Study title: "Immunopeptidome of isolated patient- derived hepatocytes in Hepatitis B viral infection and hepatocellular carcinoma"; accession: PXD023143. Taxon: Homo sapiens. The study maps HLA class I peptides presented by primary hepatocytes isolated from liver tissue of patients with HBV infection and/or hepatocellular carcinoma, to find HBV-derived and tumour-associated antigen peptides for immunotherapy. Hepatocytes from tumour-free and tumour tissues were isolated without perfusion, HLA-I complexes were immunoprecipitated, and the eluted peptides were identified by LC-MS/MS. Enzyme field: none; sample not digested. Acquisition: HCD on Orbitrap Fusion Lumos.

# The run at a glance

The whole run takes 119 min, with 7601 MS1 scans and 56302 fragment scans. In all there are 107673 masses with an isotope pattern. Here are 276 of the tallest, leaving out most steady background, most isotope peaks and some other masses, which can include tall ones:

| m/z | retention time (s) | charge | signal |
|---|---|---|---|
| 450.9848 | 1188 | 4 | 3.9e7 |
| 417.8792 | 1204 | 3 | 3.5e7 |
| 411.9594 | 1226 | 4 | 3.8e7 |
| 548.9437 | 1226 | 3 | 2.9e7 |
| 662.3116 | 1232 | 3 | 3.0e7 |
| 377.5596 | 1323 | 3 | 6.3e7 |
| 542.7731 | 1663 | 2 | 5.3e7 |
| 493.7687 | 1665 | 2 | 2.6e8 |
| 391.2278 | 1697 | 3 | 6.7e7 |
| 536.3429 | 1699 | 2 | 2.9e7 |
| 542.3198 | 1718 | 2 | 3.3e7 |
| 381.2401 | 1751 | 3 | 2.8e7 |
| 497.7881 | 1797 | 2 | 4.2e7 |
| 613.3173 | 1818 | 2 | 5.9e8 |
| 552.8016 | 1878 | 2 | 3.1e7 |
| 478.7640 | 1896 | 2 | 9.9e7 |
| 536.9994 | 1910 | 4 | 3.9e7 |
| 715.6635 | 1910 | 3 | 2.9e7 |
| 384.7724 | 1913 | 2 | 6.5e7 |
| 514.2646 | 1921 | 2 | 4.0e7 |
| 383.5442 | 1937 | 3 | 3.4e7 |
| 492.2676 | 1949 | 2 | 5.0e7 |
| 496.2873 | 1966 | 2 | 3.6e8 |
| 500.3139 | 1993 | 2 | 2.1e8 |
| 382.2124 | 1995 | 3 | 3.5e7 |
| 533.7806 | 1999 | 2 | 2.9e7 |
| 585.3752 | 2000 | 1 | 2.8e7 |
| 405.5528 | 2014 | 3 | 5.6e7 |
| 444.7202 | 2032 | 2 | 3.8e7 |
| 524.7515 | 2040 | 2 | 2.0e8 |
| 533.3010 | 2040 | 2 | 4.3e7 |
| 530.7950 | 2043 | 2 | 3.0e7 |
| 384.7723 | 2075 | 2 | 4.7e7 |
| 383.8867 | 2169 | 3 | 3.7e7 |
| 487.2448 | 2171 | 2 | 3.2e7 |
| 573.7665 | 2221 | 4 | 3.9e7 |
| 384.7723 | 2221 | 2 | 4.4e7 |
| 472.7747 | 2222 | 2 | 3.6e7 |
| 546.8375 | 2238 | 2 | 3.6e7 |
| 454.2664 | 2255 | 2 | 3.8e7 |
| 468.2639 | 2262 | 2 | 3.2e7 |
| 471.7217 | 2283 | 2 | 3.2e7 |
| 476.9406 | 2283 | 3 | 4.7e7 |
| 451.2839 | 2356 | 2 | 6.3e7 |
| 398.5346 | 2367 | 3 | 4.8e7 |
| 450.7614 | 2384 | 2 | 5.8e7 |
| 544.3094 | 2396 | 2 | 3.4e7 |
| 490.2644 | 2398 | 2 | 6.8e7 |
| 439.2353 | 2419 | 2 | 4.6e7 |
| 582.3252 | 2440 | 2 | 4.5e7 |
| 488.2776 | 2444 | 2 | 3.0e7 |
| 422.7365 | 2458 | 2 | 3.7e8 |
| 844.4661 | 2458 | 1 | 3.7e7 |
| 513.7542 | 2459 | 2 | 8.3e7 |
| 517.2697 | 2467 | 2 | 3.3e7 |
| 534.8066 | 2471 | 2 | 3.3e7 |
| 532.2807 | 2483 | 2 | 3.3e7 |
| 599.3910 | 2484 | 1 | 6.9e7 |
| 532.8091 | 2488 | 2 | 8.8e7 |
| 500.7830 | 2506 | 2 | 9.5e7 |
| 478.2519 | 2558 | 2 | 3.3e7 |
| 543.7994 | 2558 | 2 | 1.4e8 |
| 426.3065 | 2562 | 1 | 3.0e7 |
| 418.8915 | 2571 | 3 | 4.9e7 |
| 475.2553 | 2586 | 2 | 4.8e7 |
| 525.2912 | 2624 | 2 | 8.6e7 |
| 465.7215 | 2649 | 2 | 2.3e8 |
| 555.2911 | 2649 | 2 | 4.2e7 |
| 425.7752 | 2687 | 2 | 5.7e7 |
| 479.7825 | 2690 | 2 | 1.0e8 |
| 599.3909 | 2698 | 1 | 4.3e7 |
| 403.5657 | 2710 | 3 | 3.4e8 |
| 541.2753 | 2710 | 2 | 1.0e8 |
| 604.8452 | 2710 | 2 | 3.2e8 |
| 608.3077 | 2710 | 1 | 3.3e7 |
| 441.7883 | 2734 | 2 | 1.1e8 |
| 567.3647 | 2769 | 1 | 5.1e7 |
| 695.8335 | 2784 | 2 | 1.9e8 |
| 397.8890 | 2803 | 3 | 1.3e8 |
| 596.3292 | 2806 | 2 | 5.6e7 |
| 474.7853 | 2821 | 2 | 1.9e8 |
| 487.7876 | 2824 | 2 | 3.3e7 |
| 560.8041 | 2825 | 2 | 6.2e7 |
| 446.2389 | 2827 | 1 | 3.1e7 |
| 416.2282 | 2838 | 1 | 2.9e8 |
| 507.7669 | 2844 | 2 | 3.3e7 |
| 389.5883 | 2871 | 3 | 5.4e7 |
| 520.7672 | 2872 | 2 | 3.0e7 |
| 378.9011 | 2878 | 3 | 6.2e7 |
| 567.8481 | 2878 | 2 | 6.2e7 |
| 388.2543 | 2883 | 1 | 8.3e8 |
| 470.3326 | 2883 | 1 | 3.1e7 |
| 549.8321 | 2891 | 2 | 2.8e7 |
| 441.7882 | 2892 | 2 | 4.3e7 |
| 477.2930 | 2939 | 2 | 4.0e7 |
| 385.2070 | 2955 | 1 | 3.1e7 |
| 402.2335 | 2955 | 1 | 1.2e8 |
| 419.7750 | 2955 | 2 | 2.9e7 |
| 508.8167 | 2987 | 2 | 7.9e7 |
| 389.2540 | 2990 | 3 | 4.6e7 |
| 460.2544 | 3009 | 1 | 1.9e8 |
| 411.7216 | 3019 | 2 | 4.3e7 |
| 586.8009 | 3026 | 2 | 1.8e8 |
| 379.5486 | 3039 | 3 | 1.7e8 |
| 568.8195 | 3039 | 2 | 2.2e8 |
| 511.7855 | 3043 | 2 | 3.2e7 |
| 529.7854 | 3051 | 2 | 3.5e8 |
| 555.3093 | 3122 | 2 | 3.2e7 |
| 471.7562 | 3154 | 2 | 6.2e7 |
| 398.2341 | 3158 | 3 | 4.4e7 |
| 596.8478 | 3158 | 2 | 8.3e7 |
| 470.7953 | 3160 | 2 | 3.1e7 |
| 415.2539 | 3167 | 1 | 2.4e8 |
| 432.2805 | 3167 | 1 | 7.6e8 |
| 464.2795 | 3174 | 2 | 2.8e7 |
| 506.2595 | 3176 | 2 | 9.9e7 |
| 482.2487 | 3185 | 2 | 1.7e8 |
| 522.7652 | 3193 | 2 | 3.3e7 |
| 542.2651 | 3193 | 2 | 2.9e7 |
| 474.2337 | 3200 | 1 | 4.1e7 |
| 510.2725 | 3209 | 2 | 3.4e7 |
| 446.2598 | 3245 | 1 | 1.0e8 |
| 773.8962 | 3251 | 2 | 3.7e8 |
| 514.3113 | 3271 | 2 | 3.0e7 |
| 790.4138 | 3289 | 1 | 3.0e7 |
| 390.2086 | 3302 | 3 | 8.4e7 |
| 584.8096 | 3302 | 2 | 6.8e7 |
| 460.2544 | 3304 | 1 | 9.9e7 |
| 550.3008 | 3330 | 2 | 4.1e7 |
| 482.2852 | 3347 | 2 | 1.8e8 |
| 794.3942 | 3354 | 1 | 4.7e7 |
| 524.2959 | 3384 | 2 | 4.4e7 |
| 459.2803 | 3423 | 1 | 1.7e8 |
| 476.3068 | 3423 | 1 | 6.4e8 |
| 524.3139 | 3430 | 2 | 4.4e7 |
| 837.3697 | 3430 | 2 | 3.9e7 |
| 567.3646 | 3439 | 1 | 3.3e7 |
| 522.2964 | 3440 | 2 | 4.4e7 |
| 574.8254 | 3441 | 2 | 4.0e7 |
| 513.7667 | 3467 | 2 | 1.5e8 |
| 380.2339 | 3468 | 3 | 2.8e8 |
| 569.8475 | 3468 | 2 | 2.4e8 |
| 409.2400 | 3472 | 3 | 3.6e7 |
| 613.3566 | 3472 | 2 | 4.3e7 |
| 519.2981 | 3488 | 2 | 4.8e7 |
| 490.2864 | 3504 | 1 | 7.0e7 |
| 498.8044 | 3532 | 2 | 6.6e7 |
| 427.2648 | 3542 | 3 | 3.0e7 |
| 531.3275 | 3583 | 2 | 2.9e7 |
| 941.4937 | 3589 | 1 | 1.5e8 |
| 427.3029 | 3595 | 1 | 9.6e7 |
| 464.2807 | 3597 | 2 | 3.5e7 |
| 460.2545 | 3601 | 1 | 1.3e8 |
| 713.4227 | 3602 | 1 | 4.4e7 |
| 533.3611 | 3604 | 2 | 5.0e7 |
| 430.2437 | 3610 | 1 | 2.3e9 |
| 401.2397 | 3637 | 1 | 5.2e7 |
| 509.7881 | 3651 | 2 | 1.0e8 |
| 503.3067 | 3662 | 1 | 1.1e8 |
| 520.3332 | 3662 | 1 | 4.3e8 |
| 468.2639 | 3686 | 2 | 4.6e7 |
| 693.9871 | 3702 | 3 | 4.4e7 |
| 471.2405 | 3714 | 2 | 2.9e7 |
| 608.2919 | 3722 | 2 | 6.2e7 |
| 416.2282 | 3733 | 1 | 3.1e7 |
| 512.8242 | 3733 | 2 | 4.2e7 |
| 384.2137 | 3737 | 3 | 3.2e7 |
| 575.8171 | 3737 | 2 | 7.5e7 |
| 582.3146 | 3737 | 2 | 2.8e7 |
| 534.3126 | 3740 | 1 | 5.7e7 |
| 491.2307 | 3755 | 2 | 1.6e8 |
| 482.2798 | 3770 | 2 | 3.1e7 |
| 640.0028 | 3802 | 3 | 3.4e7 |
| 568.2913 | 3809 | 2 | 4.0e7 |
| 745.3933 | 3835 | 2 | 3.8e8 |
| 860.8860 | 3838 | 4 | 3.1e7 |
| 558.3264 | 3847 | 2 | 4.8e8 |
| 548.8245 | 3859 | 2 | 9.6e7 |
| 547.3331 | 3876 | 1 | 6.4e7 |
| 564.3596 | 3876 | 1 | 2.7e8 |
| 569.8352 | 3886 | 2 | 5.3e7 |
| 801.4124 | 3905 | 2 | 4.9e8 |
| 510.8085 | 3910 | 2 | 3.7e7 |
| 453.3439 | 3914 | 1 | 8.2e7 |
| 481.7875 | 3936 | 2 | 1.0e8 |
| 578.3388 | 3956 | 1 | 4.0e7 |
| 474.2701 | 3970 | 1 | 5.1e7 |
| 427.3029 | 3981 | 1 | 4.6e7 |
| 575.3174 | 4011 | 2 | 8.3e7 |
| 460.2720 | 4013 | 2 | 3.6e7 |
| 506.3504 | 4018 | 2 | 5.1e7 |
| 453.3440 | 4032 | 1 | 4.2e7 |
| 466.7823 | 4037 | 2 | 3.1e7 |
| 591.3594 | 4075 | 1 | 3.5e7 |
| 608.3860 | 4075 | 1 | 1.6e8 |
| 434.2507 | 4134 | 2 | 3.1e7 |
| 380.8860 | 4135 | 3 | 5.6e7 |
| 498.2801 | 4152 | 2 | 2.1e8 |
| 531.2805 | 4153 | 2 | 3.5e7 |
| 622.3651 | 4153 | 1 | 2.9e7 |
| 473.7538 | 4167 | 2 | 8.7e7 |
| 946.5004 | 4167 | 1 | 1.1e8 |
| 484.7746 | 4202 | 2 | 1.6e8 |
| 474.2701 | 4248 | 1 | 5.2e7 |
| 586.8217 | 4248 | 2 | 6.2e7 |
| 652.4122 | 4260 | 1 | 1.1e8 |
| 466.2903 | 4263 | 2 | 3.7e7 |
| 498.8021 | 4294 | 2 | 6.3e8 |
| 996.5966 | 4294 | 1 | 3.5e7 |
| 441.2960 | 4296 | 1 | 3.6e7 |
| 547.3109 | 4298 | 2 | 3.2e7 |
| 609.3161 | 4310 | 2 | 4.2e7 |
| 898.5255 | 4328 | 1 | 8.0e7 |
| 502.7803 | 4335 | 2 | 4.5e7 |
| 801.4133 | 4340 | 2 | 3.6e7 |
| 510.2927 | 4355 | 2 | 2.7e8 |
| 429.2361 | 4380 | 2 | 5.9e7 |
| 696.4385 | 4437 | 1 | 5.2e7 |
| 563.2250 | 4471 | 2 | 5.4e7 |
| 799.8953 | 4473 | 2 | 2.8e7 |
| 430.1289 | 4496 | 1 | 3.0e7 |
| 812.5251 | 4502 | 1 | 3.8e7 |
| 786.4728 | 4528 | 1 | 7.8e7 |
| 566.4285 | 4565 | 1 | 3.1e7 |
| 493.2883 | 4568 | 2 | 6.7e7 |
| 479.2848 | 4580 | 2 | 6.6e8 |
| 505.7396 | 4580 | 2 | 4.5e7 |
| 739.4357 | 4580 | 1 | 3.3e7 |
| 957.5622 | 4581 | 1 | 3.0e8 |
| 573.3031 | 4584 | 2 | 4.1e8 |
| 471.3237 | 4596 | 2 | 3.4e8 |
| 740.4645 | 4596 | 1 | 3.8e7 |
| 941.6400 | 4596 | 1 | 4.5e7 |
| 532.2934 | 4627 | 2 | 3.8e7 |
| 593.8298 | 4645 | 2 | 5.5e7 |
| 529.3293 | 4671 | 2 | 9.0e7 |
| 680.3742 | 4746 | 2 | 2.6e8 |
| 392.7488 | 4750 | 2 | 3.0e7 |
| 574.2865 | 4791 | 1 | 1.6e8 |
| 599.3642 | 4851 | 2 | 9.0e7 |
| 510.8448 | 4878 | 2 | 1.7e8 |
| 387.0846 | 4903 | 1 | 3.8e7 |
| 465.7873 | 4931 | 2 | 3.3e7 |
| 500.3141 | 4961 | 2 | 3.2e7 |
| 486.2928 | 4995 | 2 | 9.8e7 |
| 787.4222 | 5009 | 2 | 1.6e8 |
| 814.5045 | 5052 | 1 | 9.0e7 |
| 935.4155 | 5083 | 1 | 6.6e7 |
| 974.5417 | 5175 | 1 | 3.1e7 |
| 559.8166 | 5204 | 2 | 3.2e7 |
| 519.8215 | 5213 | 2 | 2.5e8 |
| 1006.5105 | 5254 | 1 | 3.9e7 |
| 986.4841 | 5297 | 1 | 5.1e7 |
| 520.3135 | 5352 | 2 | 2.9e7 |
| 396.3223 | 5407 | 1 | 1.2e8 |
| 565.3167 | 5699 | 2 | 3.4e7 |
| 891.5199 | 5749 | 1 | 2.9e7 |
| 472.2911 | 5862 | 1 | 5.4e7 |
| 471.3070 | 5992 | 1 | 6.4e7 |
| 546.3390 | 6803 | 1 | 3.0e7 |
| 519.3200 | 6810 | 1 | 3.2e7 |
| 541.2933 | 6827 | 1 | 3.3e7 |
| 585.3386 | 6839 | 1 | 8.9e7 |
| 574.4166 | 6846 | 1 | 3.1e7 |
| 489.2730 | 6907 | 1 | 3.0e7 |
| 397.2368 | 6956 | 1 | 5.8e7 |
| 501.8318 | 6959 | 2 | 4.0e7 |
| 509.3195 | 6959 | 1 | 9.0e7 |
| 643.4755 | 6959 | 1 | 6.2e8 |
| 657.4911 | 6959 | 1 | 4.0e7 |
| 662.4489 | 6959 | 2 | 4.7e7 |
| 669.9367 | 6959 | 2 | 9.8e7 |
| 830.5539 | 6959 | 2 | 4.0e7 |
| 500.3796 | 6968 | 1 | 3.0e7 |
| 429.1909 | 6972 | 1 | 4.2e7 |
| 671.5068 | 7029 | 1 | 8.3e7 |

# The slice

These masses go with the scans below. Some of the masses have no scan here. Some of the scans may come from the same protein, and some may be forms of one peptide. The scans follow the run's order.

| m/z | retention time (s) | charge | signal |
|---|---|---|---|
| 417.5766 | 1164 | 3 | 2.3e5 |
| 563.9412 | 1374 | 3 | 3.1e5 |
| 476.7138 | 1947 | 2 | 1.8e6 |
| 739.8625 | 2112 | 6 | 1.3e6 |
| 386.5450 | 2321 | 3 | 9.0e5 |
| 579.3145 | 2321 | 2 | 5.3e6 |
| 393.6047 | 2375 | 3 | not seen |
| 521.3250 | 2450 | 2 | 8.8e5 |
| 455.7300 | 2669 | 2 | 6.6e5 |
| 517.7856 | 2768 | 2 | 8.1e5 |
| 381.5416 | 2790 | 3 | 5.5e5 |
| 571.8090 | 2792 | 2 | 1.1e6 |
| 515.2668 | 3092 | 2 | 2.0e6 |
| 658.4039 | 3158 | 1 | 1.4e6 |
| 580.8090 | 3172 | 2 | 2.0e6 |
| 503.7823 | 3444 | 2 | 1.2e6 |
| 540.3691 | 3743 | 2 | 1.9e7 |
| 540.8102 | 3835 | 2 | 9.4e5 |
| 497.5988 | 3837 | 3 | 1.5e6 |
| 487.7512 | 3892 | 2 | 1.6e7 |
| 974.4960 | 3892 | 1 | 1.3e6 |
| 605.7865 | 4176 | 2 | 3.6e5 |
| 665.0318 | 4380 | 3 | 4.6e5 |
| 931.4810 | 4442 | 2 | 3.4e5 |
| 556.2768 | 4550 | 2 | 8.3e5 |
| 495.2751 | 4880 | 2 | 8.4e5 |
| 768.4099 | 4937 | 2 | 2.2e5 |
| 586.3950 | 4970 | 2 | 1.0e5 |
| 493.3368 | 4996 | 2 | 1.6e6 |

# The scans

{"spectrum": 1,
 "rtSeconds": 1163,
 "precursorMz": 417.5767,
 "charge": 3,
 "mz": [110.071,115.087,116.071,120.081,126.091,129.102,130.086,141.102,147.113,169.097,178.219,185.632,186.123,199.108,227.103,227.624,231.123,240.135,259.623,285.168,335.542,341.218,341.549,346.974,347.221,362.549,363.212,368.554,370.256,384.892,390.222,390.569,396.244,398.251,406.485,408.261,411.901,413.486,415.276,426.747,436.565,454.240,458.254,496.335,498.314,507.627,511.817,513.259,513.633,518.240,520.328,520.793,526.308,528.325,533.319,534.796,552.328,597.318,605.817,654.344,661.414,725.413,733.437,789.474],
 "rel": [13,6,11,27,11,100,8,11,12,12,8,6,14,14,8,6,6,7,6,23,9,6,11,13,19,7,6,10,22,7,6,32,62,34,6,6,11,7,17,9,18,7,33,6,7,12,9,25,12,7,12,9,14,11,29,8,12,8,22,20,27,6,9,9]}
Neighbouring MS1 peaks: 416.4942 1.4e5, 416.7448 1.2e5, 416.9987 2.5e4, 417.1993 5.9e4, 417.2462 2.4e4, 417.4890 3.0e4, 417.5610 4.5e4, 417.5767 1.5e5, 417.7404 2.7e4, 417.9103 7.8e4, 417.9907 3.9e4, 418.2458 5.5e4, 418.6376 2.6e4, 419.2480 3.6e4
Fragment ions: imm F (120.081), b2 (285.168), y5 2+ (363.212), a3 (370.256), precursor-CH4SO 3+ (396.244), b3 (398.251), precursor-NH3 3+ (411.901), a4 (498.314), b4 (526.308), y4-CH4SO (533.319), y4 (597.318), y5-CH4SO (661.414), y5 (725.413), y6-CH4SO (789.474)
First choice: RQIQKM[Oxidation]RKF
Confidence: confident, 99%
Source protein: Bile salt export pump (ABCB11, O95342)

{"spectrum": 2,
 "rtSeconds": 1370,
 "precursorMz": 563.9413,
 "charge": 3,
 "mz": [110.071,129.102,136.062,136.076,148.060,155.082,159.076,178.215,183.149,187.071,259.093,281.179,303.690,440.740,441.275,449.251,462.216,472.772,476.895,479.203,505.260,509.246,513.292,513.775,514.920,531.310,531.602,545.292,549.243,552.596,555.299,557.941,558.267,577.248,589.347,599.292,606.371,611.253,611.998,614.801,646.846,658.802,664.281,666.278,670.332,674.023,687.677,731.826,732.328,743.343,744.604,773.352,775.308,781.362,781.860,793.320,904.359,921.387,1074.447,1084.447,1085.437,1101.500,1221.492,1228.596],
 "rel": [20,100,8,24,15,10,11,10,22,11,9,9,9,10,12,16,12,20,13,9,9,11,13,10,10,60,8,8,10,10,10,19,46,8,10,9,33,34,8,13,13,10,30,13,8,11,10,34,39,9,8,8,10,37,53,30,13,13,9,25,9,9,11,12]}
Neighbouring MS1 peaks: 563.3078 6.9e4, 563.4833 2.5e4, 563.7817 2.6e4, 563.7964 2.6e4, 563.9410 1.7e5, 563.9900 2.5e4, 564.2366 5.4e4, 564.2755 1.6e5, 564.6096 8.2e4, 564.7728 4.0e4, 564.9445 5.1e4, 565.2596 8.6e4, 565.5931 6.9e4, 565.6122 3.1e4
Fragment ions: imm H (110.071), imm Y (136.076), y1 (148.060), internal GE-CO (159.076), internal GE (187.071), y2-H2O (259.093), b5 2+ (303.690), b7-NH3 2+ (440.740), b7 2+ (449.251), y4 (462.216), b8-NH3 2+ (505.260), b8 2+ (513.775), precursor-H2O 3+ (557.941), precursor-NH3 3+ (558.267), y5 (577.248), b5-NH3 (589.347), b5 (606.371), y10 2+ (611.253), b10 2+ (614.801), y6 (664.281), y11-H2O 2+ (666.278), b11-NH3 2+ (670.332), y12 2+ (731.826), y12 2+ iso1 (732.328), y7-H2O (775.308), y13 2+ (781.362), y13 2+ iso1 (781.860), y7 (793.320), y8-NH3 (904.359), y8 (921.387), y9 (1084.447), y10 (1221.492), b10 (1228.596)
First choice: KVLQHYQESDKGEE
Confidence: confident, 99%
Source protein: Mitochondrial carrier homolog 2 (MTCH2, Q9Y6C9)

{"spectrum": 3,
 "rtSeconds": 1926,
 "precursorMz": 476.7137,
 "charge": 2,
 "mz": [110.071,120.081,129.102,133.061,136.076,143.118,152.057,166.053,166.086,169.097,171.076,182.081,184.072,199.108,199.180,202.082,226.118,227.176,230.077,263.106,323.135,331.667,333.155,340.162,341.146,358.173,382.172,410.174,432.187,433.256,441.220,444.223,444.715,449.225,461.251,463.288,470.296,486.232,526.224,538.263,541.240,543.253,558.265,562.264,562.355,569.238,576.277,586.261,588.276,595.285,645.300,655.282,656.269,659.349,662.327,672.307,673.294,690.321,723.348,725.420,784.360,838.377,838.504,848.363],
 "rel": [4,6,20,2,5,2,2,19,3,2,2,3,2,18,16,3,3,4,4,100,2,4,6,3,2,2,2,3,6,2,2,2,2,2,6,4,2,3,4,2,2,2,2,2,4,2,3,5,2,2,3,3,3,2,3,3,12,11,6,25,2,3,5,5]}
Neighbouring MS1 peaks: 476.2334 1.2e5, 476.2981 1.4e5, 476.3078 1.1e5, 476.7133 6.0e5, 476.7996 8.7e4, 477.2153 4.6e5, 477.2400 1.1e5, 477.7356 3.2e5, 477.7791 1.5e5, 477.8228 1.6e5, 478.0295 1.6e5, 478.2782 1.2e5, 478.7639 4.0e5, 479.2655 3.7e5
Fragment ions: imm F (120.081), y1 (166.053), y2-CH4SO (199.108), a2 (202.082), b2 (230.077), y2 (263.106), internal QGF (333.155), b3-H2O (340.162), b3-NH3 (341.146), b3 (358.173), y3 (410.174), precursor-CH4SO 2+ (444.715), internal KQGF (461.251), b4 (486.232), b5-NH3 (526.224), b5 (543.253), y6-CH4SO (659.349), a6 (662.327), b6-H2O (672.307), b6-NH3 (673.294), b6 (690.321), y6 (723.348), y7 (838.377)
First choice: NDKQGFPM[Oxidation]
Confidence: confident, 99%
Source protein: Small ribosomal subunit protein eS6 (RPS6, P62753)

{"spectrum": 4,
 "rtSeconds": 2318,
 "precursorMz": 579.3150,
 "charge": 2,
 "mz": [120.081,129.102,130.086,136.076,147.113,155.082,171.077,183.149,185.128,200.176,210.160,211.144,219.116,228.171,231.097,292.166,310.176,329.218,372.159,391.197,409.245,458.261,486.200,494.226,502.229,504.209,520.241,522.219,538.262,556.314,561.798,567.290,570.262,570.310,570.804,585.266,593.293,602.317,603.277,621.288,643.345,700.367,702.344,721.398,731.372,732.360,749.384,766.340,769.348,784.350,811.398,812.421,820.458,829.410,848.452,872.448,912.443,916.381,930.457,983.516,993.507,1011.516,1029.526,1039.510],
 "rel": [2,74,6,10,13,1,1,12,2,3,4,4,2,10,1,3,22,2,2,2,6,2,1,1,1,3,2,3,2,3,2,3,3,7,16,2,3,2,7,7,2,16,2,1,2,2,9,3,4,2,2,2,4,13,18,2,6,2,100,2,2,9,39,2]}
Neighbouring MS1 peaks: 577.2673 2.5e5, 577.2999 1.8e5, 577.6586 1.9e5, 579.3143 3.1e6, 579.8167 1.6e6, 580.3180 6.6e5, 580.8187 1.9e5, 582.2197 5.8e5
Fragment ions: imm F (120.081), y1-H2O (129.102), y1-NH3 (130.086), imm Y (136.076), y1 (147.113), a2 (200.176), b2-H2O (210.160), b2-NH3 (211.144), b2 (228.171), internal TE (231.097), y2-H2O (292.166), y2 (310.176), b3 (329.218), internal GSFV (391.197), y3 (409.245), b4 (458.261), y4 (556.314), precursor-H2O 2+ (570.310), precursor-NH3 2+ (570.804), b6 (602.317), y5 (643.345), y6 (700.367), b7-H2O (731.372), b7-NH3 (732.360), b7 (749.384), y7-H2O (811.398), a8 (820.458), y7 (829.410), b8 (848.452), y8-H2O (912.443), y8 (930.457), a9 (983.516), b9-H2O (993.507), b9 (1011.516), y9 (1029.526)
First choice: KVTEGSFVYK
Confidence: confident, 99%
Source protein: Rab GDP dissociation inhibitor beta (GDI2, P50395)

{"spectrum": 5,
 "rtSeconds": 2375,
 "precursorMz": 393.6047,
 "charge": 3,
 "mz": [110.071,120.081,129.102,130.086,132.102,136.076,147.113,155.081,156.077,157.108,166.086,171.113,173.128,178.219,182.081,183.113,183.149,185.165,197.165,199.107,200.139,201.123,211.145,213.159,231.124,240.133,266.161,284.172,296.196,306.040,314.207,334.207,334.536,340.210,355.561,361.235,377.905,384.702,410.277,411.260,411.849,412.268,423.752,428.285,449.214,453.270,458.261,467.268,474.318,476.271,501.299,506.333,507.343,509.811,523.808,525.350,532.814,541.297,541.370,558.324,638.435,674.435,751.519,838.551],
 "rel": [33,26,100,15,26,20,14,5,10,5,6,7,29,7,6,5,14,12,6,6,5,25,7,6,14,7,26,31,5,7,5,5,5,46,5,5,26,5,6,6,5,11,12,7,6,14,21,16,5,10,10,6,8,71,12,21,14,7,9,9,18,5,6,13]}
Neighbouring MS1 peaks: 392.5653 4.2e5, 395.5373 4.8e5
Fragment ions: imm H (110.071), y1-H2O (129.102), y1-NH3 (130.086), y1 (147.113), b2-NH3 (211.145), y2-H2O (266.161), y2 (284.172), internal LSI-H2O (296.196), internal LSI (314.207), b4-H2O (410.277), b4-NH3 (411.260), y3 (412.268), b4 (428.285), y4-H2O (507.343), y4 (525.350), b5 (541.370), y5 (638.435), y6 (751.519), y7 (838.551)
First choice: KVLSILLKHK
Confidence: confident, 99%
Source protein: Nuclear factor NF-kappa-B p105 subunit (NFKB1, P19838)

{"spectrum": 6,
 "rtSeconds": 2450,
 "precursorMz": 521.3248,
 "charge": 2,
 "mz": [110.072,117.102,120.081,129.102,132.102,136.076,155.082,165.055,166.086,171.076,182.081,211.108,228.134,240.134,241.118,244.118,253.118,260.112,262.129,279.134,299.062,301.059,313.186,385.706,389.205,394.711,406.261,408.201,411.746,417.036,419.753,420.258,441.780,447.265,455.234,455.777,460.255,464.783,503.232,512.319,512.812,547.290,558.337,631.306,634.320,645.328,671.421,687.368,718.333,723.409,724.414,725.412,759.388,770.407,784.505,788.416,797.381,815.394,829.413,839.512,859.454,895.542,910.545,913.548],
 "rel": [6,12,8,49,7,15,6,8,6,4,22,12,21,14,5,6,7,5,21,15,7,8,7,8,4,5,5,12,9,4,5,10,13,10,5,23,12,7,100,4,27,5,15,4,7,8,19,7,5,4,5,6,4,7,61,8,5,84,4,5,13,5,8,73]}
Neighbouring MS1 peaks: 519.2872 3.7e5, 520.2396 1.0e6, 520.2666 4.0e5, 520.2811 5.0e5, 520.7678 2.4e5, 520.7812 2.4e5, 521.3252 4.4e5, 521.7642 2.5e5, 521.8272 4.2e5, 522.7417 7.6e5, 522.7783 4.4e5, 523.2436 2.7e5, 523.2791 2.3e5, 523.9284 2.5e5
Fragment ions: y1 (132.102), b2-H2O (240.134), b2-NH3 (241.118), b7-NH3 2+ (411.746), b7 2+ (420.258), b8-NH3 2+ (447.265), b8 2+ (455.777), precursor-H2O 2+ (512.319), precursor-NH3 2+ (512.812), y5 (558.337), y6 (671.421), y7 (784.505), b7 (839.512), y8-H2O (895.542), b8 (910.545), y8 (913.548)
First choice: KELIRQAAL
Confidence: confident, 99%
Source protein: Nuclear factor NF-kappa-B p105 subunit (NFKB1, P19838)

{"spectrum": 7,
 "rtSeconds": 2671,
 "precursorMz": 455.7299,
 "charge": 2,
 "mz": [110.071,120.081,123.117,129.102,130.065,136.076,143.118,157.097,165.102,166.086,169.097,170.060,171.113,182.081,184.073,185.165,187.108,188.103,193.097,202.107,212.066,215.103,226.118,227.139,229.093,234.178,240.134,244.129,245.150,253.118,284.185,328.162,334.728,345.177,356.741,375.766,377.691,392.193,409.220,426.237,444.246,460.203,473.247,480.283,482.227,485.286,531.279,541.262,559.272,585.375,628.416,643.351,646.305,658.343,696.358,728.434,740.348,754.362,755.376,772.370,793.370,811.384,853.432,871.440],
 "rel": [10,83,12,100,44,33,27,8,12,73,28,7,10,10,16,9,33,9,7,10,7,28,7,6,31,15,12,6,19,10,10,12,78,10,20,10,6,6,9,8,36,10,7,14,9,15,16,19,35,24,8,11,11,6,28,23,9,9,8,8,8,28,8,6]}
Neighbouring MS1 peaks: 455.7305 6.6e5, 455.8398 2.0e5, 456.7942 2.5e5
Fragment ions: imm F (120.081), y1 (166.086), a2 (187.108), b2 (215.103), y2 (253.118), internal SEK (345.177), internal SEKV (444.246), internal DSEK (460.203), y4 (480.283), a5 (531.279), b5-H2O (541.262), b5 (559.272), b6 (658.343), y6 (696.358), y7-H2O (793.370), y7 (811.384)
First choice: VDSEKVSF
Confidence: confident, 99%
Source protein: Sacsin (SACS, Q9NZJ4)

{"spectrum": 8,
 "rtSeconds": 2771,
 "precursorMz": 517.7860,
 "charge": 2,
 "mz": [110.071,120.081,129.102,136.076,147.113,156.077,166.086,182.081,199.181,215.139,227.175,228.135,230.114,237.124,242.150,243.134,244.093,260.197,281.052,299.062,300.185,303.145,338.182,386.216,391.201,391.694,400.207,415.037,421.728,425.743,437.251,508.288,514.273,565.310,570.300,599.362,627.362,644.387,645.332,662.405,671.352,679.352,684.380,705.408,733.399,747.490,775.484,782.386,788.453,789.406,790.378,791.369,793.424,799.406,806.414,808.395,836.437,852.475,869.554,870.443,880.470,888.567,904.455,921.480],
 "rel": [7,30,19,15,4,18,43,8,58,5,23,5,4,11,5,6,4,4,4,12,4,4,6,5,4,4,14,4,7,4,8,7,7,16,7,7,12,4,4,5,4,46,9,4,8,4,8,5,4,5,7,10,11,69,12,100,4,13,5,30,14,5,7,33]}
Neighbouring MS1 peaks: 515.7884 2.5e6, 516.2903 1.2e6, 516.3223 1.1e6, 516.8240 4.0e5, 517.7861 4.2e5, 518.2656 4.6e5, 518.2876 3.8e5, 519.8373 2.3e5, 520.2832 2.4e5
Fragment ions: imm Y (136.076), y1 (182.081), a2 (199.181), internal LE-CO (215.139), b2 (227.175), internal GAV (228.135), internal LE (243.134), internal EN (244.093), y2 (338.182), y3 (437.251), y4 (508.288), y5 (565.310), y6 (679.352), y7-H2O (790.378), y7-NH3 (791.369), y7 (808.395), y8-NH3 (904.455), y8 (921.480)
First choice: ILENGAVRY
Confidence: confident, 99%
Source protein: Beta-2-glycoprotein 1 (APOH, P02749)
Likely also present: TQRQLGDAF (2+), giving y1 (166.086), b2 (230.114), y2 (237.124), b3 (386.216), b4 (514.273), b5 (627.362), b6 (684.380), b7 (799.406), y7 (806.414), b8 (870.443)

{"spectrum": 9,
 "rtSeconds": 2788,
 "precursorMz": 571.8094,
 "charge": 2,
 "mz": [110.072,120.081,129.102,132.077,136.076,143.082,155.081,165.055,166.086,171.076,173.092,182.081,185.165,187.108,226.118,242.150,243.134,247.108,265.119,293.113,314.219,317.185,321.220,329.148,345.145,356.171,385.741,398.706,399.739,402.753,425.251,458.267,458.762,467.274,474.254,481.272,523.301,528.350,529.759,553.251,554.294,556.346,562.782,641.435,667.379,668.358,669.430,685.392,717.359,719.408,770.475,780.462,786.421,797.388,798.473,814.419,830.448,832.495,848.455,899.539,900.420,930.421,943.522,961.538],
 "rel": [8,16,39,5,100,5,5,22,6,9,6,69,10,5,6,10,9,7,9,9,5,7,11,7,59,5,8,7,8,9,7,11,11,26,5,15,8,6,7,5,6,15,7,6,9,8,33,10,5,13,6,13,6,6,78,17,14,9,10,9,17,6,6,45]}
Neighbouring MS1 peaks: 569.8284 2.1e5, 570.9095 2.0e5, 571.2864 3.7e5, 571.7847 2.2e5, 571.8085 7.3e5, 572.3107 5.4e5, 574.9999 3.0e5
Fragment ions: imm Y (136.076), y1 (182.081), internal EI (243.134), internal EY-CO (265.119), internal EY (293.113), b3 (314.219), y2 (345.145), b7 2+ (399.739), b4-H2O (425.251), b8 2+ (481.272), a5 (528.350), b5 (556.346), a6 (641.435), b6 (669.430), a7 (770.475), b7-H2O (780.462), b7 (798.473), b8-H2O (943.522), b8 (961.538)
First choice: KGKEIIEYY
Confidence: confident, 99%
Source protein: SEC14-like protein 1 (SEC14L1, Q92503)

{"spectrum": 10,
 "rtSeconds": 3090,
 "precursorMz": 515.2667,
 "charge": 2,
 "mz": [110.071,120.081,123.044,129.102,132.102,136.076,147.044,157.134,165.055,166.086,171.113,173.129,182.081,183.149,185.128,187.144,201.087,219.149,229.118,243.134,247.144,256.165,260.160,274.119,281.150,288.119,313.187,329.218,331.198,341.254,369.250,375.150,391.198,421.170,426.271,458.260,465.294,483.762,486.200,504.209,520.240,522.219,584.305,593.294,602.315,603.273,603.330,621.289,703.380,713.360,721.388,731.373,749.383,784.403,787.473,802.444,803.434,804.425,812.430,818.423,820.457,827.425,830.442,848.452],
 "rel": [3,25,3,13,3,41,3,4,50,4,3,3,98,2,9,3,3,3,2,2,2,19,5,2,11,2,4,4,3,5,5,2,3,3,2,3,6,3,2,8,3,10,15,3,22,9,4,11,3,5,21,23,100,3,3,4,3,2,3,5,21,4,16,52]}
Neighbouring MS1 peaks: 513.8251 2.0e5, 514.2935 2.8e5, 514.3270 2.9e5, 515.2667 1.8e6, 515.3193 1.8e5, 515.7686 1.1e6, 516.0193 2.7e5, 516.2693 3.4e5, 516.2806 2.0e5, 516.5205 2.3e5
Relative to scan 4, the neutral mass is about 128.10 Da lighter. Recurring here: scan 4's b3, b4, b6, b7 and b8. Shifted by that mass: scan 4's y2 to 182.081 (y1 here), y3 to 281.150 (y2 here).
Fragment ions: imm F (120.081), imm Y (136.076), y1 (182.081), internal FV-CO (219.149), internal FV (247.144), y2 (281.150), internal TEG (288.119), b3 (329.218), internal TEGS (375.150), internal GSFV (391.198), internal EGSF (421.170), b4 (458.260), b6-H2O (584.305), b6 (602.315), a7 (721.388), b7-H2O (731.373), b7 (749.383), a8 (820.457), b8-H2O (830.442), b8 (848.452)
First choice: KVTEGSFVY
Confidence: confident, 99%
Source protein: Rab GDP dissociation inhibitor beta (GDI2, P50395)

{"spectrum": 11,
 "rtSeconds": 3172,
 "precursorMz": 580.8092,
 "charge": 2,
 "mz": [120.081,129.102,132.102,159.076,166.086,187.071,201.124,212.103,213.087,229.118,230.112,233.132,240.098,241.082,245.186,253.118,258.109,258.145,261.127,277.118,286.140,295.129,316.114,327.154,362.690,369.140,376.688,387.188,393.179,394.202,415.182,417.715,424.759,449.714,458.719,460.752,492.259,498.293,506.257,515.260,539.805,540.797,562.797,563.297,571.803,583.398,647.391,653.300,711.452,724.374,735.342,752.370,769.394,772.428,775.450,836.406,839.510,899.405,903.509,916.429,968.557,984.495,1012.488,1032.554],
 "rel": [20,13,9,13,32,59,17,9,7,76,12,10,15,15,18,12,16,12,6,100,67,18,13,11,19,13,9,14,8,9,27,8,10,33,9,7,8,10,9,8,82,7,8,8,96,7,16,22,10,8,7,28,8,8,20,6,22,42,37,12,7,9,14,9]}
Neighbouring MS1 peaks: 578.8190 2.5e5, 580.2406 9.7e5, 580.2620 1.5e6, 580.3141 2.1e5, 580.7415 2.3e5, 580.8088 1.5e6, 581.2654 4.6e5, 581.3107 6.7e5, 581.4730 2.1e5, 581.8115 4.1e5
Fragment ions: y1 (132.102), a2 (230.112), b2-H2O (240.098), b2-NH3 (241.082), y2 (245.186), b2 (258.109), b5-NH3 2+ (327.154), b3-NH3 (369.140), b6-NH3 2+ (376.688), b7-H2O 2+ (449.714), b7 2+ (458.719), b8-H2O 2+ (506.257), b8 2+ (515.260), precursor-H2O 2+ (571.803), y5 (647.391), b5-NH3 (653.300), y6-CH4SO (711.452), b6-NH3 (752.370), b6 (769.394), y6 (775.450), y7-CH4SO (839.510), b7-NH3 (899.405), y7 (903.509), b7 (916.429), y8-CH4SO (968.557), b8-NH3 (1012.488), y8 (1032.554)
First choice: QEQQRVM[Oxidation]LL
Confidence: confident, 99%
Source protein: Receptor-type tyrosine-protein phosphatase epsilon (PTPRE, P23469)

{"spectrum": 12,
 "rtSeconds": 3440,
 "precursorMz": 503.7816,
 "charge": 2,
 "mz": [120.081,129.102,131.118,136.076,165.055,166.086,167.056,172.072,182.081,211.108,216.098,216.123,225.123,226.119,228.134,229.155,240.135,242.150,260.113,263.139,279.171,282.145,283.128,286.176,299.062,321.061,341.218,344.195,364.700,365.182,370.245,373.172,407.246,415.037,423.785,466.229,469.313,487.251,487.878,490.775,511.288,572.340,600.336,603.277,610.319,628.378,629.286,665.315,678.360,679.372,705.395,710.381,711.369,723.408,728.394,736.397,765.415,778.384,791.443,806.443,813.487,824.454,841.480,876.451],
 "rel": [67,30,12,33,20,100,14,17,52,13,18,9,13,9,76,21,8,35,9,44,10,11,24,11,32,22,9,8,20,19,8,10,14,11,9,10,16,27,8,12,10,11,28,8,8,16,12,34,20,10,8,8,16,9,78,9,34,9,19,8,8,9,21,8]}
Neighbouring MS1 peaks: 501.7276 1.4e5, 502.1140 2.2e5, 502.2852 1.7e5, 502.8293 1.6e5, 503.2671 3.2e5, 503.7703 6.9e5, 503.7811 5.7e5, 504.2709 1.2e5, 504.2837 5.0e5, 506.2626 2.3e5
Fragment ions: imm F (120.081), y1 (166.086), b2-NH3 (225.123), b2 (242.150), y2 (279.171), b7 2+ (364.700), b3 (370.245), internal SGDI (373.172), b4 (469.313), b7-H2O (710.381), b7-NH3 (711.369), b7 (728.394), y7 (765.415), a8 (813.487), b8-NH3 (824.454), b8 (841.480), y8-NH3 (876.451)
First choice: LQKVSGDIF
Confidence: leaning, 80%
Other possibilities: LQKETQIF - doubtful, 20%
The evidence is split between these peptides.
Source protein: WASH complex subunit 1 (WASHC1, A8K0Z3) (or a close relative), if the peptide is right

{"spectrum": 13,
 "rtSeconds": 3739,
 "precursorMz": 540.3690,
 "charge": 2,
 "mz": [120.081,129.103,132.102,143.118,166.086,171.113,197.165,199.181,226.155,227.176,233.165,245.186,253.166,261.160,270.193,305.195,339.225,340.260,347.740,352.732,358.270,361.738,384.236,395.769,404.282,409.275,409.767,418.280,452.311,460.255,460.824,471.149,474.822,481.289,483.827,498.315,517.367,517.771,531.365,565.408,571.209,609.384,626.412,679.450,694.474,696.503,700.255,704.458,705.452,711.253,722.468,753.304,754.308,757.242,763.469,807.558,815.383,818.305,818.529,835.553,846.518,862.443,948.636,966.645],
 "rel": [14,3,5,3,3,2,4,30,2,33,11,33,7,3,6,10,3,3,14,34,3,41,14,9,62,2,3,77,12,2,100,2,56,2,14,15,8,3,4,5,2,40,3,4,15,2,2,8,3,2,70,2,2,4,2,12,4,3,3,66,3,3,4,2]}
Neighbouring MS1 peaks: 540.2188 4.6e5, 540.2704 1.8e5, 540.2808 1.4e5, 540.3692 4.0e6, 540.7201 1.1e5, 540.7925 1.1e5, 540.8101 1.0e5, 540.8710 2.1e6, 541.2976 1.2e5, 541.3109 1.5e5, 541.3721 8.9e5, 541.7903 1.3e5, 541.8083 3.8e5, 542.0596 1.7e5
Fragment ions: y1 (132.102), internal PK (226.155), y2-H2O (227.176), y2 (245.186), b2-NH3 (253.166), b2 (270.193), b5 2+ (305.195), y3-H2O (340.260), b6-H2O 2+ (352.732), y3 (358.270), b6 2+ (361.738), b3 (384.236), b7-H2O 2+ (409.275), b7-NH3 2+ (409.767), b7 2+ (418.280), b8 2+ (474.822), b4 (481.289), y8 2+ (483.827), precursor-H2O 2+ (531.365), internal PKILL (565.408), b5 (609.384), a6 (694.474), y6 (696.503), b6-H2O (704.458), b6 (722.468), a7 (807.558), b7-NH3 (818.529), b7 (835.553), b8 (948.636), y8 (966.645)
First choice: IRNPKILLL
Confidence: confident, 99%
Source protein: Bile salt export pump (ABCB11, O95342)

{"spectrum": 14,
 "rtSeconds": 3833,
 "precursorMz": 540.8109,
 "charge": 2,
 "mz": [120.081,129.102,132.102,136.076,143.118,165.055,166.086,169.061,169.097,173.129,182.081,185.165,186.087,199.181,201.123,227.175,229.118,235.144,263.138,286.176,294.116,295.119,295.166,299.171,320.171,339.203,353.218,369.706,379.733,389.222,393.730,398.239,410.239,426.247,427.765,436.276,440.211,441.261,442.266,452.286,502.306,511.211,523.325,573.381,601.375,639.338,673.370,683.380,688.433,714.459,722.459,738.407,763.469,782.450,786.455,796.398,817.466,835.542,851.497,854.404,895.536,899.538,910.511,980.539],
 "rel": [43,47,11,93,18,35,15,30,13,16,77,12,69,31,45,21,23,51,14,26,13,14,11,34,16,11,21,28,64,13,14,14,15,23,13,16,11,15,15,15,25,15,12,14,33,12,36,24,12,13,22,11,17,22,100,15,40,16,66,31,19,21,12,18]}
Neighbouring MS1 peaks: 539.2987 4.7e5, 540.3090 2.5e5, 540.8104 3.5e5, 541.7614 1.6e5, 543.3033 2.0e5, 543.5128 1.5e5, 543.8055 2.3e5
Fragment ions: imm Y (136.076), b2-NH3 (169.061), y1 (182.081), b2 (186.087), y2 (295.166), b3 (299.171), internal KM[Oxidation]L (389.222), b7 2+ (393.730), b4 (398.239), internal KM[Oxidation]LL (502.306), b6 (673.370), y5 (683.380), b7-CH4SO (722.459), y6 (782.450), b7 (786.455), b8-CH4SO (835.542), y7 (895.536), b8 (899.538)
First choice: GQLVKM[Oxidation]LLY
Confidence: confident, 99%
Source protein: Rab GDP dissociation inhibitor beta (GDI2, P50395) (or a close relative)

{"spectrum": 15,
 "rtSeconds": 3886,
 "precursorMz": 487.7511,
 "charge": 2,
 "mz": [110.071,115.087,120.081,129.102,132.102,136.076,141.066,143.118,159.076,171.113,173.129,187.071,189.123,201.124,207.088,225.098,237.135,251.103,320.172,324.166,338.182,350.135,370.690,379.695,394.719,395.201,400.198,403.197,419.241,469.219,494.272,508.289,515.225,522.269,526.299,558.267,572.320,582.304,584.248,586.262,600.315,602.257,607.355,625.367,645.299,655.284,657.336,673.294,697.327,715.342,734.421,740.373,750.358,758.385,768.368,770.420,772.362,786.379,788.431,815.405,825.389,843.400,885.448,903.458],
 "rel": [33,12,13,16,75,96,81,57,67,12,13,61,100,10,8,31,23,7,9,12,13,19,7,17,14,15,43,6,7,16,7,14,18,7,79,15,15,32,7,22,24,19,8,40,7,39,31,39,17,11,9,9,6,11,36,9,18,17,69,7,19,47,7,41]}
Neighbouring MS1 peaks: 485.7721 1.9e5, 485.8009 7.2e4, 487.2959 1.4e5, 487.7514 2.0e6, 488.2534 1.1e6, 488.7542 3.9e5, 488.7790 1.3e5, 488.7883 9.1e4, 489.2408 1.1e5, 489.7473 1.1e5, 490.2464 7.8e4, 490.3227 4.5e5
Fragment ions: imm H (110.071), y1 (132.102), imm Y (136.076), a2 (159.076), y2-H2O (171.113), internal SL-CO (173.129), b2 (187.071), y2 (189.123), internal SL (201.124), internal HS-H2O (207.088), internal HS (225.098), internal VH (237.135), internal HSL-H2O (320.172), internal VHS (324.166), internal HSL (338.182), b3 (350.135), y7 2+ (394.719), internal HSLG (395.201), internal YVH (400.198), y5-H2O (508.289), internal DYVH (515.225), y5 (526.299), a5 (558.267), b5 (586.262), y6-H2O (607.355), y6 (625.367), a6 (645.299), b6-H2O (655.284), b6 (673.294), a7 (758.385), b7-H2O (768.368), y7-H2O (770.420), b7 (786.379), y7 (788.431), a8 (815.405), b8-H2O (825.389), b8 (843.400), y8-H2O (885.448), y8 (903.458)
First choice: ADYVHSLGL
Confidence: confident, 99%
Source protein: Alpha-N-acetylgalactosaminidase (NAGA, P17050)

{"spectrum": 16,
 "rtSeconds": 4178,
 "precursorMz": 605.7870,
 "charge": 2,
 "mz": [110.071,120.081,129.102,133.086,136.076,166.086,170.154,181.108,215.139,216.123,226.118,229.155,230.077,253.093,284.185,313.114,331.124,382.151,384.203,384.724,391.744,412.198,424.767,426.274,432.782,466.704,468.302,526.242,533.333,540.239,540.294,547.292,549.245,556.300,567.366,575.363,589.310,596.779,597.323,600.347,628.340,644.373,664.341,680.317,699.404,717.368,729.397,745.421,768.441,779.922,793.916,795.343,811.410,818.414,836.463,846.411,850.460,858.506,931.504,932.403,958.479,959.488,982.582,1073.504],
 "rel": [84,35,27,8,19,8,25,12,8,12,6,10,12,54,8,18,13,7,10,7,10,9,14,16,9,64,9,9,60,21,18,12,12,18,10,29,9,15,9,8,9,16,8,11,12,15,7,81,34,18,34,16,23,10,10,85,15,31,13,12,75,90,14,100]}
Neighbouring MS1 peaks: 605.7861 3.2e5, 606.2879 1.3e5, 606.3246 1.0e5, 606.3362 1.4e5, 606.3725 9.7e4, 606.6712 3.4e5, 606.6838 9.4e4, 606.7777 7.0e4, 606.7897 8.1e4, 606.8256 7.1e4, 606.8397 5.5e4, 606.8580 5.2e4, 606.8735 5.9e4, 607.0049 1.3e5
Fragment ions: imm H (110.071), imm F (120.081), b2 (253.093), b3-H2O (382.151), b7 2+ (466.704), b8 2+ (540.239), precursor-H2O 2+ (596.779), y5 (664.341), y6 (811.410), b7 (932.403), y7 (958.479), y7 iso1 (959.488), y8 (1073.504)
First choice: HDFFRNDFL
Confidence: confident, 99%
Source protein: Protein-associating with the carboxyl-terminal domain of ezrin (SCYL3, Q8IZE3)

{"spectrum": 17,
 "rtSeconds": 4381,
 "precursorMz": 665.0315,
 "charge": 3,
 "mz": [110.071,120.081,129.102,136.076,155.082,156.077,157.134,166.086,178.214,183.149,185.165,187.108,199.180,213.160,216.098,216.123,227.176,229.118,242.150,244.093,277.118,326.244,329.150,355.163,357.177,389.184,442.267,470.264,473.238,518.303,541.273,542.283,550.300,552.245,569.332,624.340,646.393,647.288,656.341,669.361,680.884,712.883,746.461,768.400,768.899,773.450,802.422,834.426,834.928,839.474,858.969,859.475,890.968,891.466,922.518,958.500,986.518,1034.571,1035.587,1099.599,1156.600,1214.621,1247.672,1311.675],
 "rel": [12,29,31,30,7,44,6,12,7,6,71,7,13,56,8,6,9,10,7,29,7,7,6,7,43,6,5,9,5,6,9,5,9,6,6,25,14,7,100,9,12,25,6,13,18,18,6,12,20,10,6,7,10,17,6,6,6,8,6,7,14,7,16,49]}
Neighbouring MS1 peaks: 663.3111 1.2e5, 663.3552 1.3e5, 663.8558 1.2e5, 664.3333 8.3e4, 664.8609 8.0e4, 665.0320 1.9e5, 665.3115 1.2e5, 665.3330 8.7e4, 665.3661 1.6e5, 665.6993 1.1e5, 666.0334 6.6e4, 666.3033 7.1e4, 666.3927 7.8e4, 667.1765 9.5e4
Fragment ions: imm H (110.071), y1 (156.077), a2 (185.165), internal II-CO (199.180), b2 (213.160), internal TN (216.098), internal II (227.176), internal ID (229.118), internal QL (242.150), internal DQ (244.093), b3 (326.244), internal IDQ (357.177), internal IIDQ (470.264), y10-CH4SO 2+ (518.303), y5 (541.273), y10 2+ (550.300), b5 (569.332), y12-CH4SO 2+ (624.340), y12 2+ (656.341), y13-CH4SO 2+ (680.884), y13 2+ (712.883), y14-NH3 2+ (768.400), y14-NH3 2+ iso1 (768.899), y15-CH4SO 2+ (802.422), y15 2+ (834.426), y15 2+ iso1 (834.928), y8 (839.474), y16-CH4SO 2+ (858.969), y16-CH4SO 2+ iso1 (859.475), y16 2+ (890.968), y16 2+ iso1 (891.466), y9-CH4SO (922.518), y9 (986.518), y10 (1099.599), y11 (1214.621), y12-CH4SO (1247.672), y12 (1311.675)
First choice: VIIDQLPDLM[Oxidation]GLKATNVH
Confidence: confident, 99%
Source protein: Low-density lipoprotein receptor-related protein 6 (LRP6, O75581)

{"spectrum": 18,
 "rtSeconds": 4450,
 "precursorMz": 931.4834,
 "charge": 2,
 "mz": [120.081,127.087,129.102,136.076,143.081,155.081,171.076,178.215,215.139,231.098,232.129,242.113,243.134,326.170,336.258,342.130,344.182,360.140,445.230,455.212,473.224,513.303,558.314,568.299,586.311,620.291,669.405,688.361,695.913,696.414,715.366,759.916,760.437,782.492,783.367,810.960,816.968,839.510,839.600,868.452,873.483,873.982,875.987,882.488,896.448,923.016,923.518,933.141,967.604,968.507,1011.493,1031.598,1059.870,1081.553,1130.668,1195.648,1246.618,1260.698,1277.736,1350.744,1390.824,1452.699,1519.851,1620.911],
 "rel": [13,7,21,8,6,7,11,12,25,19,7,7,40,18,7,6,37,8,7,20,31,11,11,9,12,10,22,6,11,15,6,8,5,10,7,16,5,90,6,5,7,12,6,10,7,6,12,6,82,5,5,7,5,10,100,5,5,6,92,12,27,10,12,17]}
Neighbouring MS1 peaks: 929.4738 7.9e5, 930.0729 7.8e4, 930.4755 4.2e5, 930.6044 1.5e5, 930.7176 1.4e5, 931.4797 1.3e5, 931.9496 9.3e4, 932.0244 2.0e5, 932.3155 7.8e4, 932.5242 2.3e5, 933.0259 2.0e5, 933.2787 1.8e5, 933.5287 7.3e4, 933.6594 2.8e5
Fragment ions: nothing assigned
First choice: none found

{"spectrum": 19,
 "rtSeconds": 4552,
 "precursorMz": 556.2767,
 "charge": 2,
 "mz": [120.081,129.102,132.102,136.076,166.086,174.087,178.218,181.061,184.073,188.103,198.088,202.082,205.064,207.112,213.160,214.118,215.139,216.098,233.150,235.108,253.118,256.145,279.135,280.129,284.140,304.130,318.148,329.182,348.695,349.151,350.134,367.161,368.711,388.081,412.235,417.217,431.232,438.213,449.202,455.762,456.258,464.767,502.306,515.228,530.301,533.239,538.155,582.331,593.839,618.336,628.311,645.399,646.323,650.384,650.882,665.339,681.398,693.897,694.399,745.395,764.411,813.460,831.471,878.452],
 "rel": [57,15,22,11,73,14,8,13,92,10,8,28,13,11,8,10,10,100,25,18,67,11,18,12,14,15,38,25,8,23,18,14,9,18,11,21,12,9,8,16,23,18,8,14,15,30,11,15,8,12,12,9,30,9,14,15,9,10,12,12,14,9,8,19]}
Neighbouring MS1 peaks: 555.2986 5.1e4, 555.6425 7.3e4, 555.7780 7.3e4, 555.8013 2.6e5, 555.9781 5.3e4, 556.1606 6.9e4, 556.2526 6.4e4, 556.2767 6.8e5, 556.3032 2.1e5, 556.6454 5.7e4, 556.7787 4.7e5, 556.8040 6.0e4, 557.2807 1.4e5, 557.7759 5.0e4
Fragment ions: imm F (120.081), y1 (166.086), internal NS-CO (174.087), internal NS-H2O (184.073), a2 (188.103), b2-H2O (198.088), internal NS (202.082), internal GM[Oxidation] (205.064), internal IV (213.160), internal VN (214.118), b2 (216.098), y2-H2O (235.108), y2 (253.118), internal IGM[Oxidation] (318.148), b3 (329.182), y3-H2O (349.151), y3-NH3 (350.134), y3 (367.161), internal GM[Oxidation]IV (417.217), internal IGM[Oxidation]I (431.232), y4-NH3 (449.202), b5-H2O (515.228), b5 (533.239), b6-H2O (628.311), b6 (646.323), b7-CH4SO (681.398), b7 (745.395), y8-H2O (878.452)
First choice: SQIGM[Oxidation]IVNSF
Confidence: confident, 99%
Source protein: Bile salt export pump (ABCB11, O95342)

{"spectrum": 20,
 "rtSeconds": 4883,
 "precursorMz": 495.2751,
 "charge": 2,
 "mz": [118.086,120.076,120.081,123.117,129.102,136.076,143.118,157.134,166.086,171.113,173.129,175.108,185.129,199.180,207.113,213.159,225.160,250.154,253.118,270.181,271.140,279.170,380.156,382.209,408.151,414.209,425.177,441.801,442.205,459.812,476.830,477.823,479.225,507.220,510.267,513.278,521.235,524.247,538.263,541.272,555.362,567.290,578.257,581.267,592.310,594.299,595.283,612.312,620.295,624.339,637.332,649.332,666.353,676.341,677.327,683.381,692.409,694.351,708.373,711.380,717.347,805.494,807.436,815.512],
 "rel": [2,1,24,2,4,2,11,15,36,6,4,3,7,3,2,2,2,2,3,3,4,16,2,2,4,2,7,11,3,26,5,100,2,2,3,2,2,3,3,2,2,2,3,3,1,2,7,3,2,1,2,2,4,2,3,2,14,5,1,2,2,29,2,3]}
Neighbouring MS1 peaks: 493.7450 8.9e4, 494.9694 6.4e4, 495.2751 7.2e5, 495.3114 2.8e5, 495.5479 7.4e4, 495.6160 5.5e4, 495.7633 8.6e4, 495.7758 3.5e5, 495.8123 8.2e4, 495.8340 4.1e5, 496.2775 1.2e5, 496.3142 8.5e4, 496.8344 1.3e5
Fragment ions: imm F (120.081), a2 (143.118), y1 (166.086), b2 (171.113), b3 (270.181), internal VGN (271.140), y2 (279.170), b6-NH3 (538.263), b7-H2O (594.299), b7-NH3 (595.283), b7 (612.312), a8 (683.381), b8-NH3 (694.351), b8 (711.380), b9-NH3 (807.436)
First choice: GIVGNNGVLF
Confidence: confident, 99%
Source protein: Methylcrotonoyl-CoA carboxylase beta chain, mitochondrial (MCCC2, Q9HCC0)

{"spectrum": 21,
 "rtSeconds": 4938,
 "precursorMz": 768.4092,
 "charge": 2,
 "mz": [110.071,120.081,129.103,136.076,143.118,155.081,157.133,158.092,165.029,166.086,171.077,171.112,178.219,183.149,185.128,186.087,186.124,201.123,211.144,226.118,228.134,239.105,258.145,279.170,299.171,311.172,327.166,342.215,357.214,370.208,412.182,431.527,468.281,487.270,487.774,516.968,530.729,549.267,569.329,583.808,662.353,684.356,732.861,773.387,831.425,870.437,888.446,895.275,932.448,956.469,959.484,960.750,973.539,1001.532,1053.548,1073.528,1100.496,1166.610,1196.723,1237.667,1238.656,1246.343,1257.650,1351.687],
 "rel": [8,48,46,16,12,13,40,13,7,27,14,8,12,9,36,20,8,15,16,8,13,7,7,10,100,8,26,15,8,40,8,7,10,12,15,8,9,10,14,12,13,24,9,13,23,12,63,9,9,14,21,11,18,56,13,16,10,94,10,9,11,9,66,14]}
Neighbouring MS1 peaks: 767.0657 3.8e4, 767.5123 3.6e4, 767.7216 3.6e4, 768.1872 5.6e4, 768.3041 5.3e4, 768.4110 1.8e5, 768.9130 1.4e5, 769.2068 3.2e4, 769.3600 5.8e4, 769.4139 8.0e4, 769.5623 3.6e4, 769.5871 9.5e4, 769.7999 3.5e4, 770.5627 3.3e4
Fragment ions: imm F (120.081), internal GI-CO (143.118), a2 (157.133), internal NA-CO (158.092), y1 (166.086), internal GI (171.112), internal PI-CO (183.149), b2 (185.128), internal NA (186.087), internal PI (211.144), internal LN (228.134), internal EK (258.145), y2 (279.170), b3 (299.171), a4 (342.215), b4 (370.208), internal PIEK (468.281), internal PIEKT (569.329), y10 2+ (583.808), internal PIEKTD (684.356), y8 (956.469), b10 (1053.548), y10 (1166.610), b12 (1257.650), y12 (1351.687)
First choice: ALNAPIEKTDFGIF
Confidence: confident, 99%
Source protein: Methylcrotonoyl-CoA carboxylase beta chain, mitochondrial (MCCC2, Q9HCC0)

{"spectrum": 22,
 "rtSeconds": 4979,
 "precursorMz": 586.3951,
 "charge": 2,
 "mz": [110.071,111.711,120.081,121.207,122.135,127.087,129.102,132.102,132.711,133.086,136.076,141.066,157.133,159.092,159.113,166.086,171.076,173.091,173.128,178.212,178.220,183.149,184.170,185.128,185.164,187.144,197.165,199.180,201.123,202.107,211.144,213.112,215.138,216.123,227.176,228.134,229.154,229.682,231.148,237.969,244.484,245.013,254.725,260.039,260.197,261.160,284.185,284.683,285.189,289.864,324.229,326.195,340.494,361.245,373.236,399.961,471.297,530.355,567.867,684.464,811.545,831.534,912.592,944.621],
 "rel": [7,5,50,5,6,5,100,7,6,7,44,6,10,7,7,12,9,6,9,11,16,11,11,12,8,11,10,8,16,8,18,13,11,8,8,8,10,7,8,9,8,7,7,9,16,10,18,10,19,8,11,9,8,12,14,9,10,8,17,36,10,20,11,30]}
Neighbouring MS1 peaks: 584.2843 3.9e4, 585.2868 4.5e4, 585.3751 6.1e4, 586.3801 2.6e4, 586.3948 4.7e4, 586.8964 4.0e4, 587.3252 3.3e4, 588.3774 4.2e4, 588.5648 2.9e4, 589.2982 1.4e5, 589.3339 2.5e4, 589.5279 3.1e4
Fragment ions: imm F (120.081), y1 (132.102), b2-NH3 (211.144), y2 (260.197), b5-H2O 2+ (284.185), b3-NH3 (324.229), y3 (361.245), b4-NH3 (471.297), y6 (684.464), b7 (811.545), y7 (831.534), b8 (912.592), y8 (944.621)
First choice: KVLFPLLTKL
Confidence: confident, 99%
Source protein: Golgi-specific brefeldin A-resistance guanine nucleotide exchange factor 1 (GBF1, Q92538)

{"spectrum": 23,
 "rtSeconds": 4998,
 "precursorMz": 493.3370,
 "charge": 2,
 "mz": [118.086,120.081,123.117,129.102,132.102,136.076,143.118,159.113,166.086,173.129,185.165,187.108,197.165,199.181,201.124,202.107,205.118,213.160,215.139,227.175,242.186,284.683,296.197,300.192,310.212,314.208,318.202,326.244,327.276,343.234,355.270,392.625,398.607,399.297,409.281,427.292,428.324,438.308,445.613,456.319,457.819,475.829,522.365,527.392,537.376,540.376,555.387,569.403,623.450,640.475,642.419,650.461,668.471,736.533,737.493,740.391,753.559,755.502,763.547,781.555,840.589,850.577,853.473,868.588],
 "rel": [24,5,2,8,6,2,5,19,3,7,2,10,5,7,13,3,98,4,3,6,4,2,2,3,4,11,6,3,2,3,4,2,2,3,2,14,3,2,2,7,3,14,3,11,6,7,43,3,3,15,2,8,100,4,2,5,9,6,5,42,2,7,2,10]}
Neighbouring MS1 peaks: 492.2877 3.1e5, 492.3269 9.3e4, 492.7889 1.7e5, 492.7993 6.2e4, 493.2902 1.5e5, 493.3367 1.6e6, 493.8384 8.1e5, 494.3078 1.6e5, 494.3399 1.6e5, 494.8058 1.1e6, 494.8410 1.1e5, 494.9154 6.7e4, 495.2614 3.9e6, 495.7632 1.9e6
Fragment ions: y1 (118.086), internal IS-CO (173.129), internal LV-CO (185.165), y2-H2O (187.108), internal II-CO (199.181), internal IS (201.124), y2 (205.118), internal LV (213.160), internal LT (215.139), internal II (227.175), b2 (242.186), internal TLV-H2O (296.197), y3-H2O (300.192), internal TLV (314.208), y3 (318.202), internal LVI (326.244), b3 (343.234), internal LTLV (427.292), a4 (428.324), b4-H2O (438.308), b4 (456.319), a5 (527.392), b5-H2O (537.376), b5 (555.387), a6 (640.475), b6-H2O (650.461), b6 (668.471), a7 (753.559), b7-H2O (763.547), b7 (781.555), a8 (840.589), b8-H2O (850.577), b8 (868.588)
First choice: KLTLVIISV
Confidence: confident, 99%
Source protein: Bile salt export pump (ABCB11, O95342)

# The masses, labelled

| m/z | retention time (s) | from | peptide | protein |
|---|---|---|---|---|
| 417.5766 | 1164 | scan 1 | RQIQKM[Oxidation]RKF | ABCB11 |
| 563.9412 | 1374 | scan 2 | KVLQHYQESDKGEE | MTCH2 |
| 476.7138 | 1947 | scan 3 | NDKQGFPM[Oxidation] | RPS6 |
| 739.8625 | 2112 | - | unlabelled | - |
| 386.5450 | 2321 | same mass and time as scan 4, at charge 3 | KVTEGSFVYK | GDI2 |
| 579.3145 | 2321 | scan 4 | KVTEGSFVYK | GDI2 |
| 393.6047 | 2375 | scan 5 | KVLSILLKHK | NFKB1 |
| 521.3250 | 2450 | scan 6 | KELIRQAAL | NFKB1 |
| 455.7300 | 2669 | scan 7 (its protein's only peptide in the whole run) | VDSEKVSF | SACS (rests on one peptide) |
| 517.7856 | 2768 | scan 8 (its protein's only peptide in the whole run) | ILENGAVRY | APOH (rests on one peptide) |
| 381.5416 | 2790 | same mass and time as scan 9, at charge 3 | KGKEIIEYY | SEC14L1 |
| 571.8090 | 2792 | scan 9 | KGKEIIEYY | SEC14L1 |
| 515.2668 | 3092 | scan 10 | KVTEGSFVY | GDI2 |
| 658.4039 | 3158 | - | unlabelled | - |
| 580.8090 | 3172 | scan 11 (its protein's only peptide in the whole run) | QEQQRVM[Oxidation]LL | PTPRE (rests on one peptide) |
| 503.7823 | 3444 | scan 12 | LQKVSGDIF (uncertain) | WASHC1 (or a close relative), if the peptide is right |
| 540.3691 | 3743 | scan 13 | IRNPKILLL | ABCB11 |
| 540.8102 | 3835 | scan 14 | GQLVKM[Oxidation]LLY | GDI2 (or a close relative) |
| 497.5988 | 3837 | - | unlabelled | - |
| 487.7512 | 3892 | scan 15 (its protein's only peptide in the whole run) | ADYVHSLGL | NAGA (rests on one peptide) |
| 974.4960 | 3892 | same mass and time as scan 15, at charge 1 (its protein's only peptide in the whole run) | ADYVHSLGL | NAGA (rests on one peptide) |
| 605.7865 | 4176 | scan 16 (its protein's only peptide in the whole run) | HDFFRNDFL | SCYL3 (rests on one peptide) |
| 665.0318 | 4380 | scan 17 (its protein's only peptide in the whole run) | VIIDQLPDLM[Oxidation]GLKATNVH | LRP6 (rests on one peptide) |
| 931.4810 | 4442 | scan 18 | unlabelled | - |
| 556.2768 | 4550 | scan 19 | SQIGM[Oxidation]IVNSF | ABCB11 |
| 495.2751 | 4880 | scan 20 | GIVGNNGVLF | MCCC2 |
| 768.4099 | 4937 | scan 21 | ALNAPIEKTDFGIF | MCCC2 |
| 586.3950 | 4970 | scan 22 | KVLFPLLTKL | GBF1 |
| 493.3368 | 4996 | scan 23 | KLTLVIISV | ABCB11 |

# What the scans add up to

- Scans 1, 13, 19 and 23: 4 peptides of Bile salt export pump (ABCB11, O95342). These scans cover residues 169-177, 240-248, 574-582 and 874-883 of its 1321 residues.
- Scans 4, 10 and 14: 3 peptides of Rab GDP dissociation inhibitor beta (GDI2, P50395). These scans cover residues 85-93 and 103-112 of its 445 residues. 1 of the peptides could also come from a close relative.
- Scans 5 and 6: 2 peptides of Nuclear factor NF-kappa-B p105 subunit (NFKB1, P19838). These scans cover residues 193-201 and 629-638 of its 968 residues.
- Scans 20 and 21: 2 peptides of Methylcrotonoyl-CoA carboxylase beta chain, mitochondrial (MCCC2, Q9HCC0). These scans cover residues 368-377 and 548-561 of its 563 residues.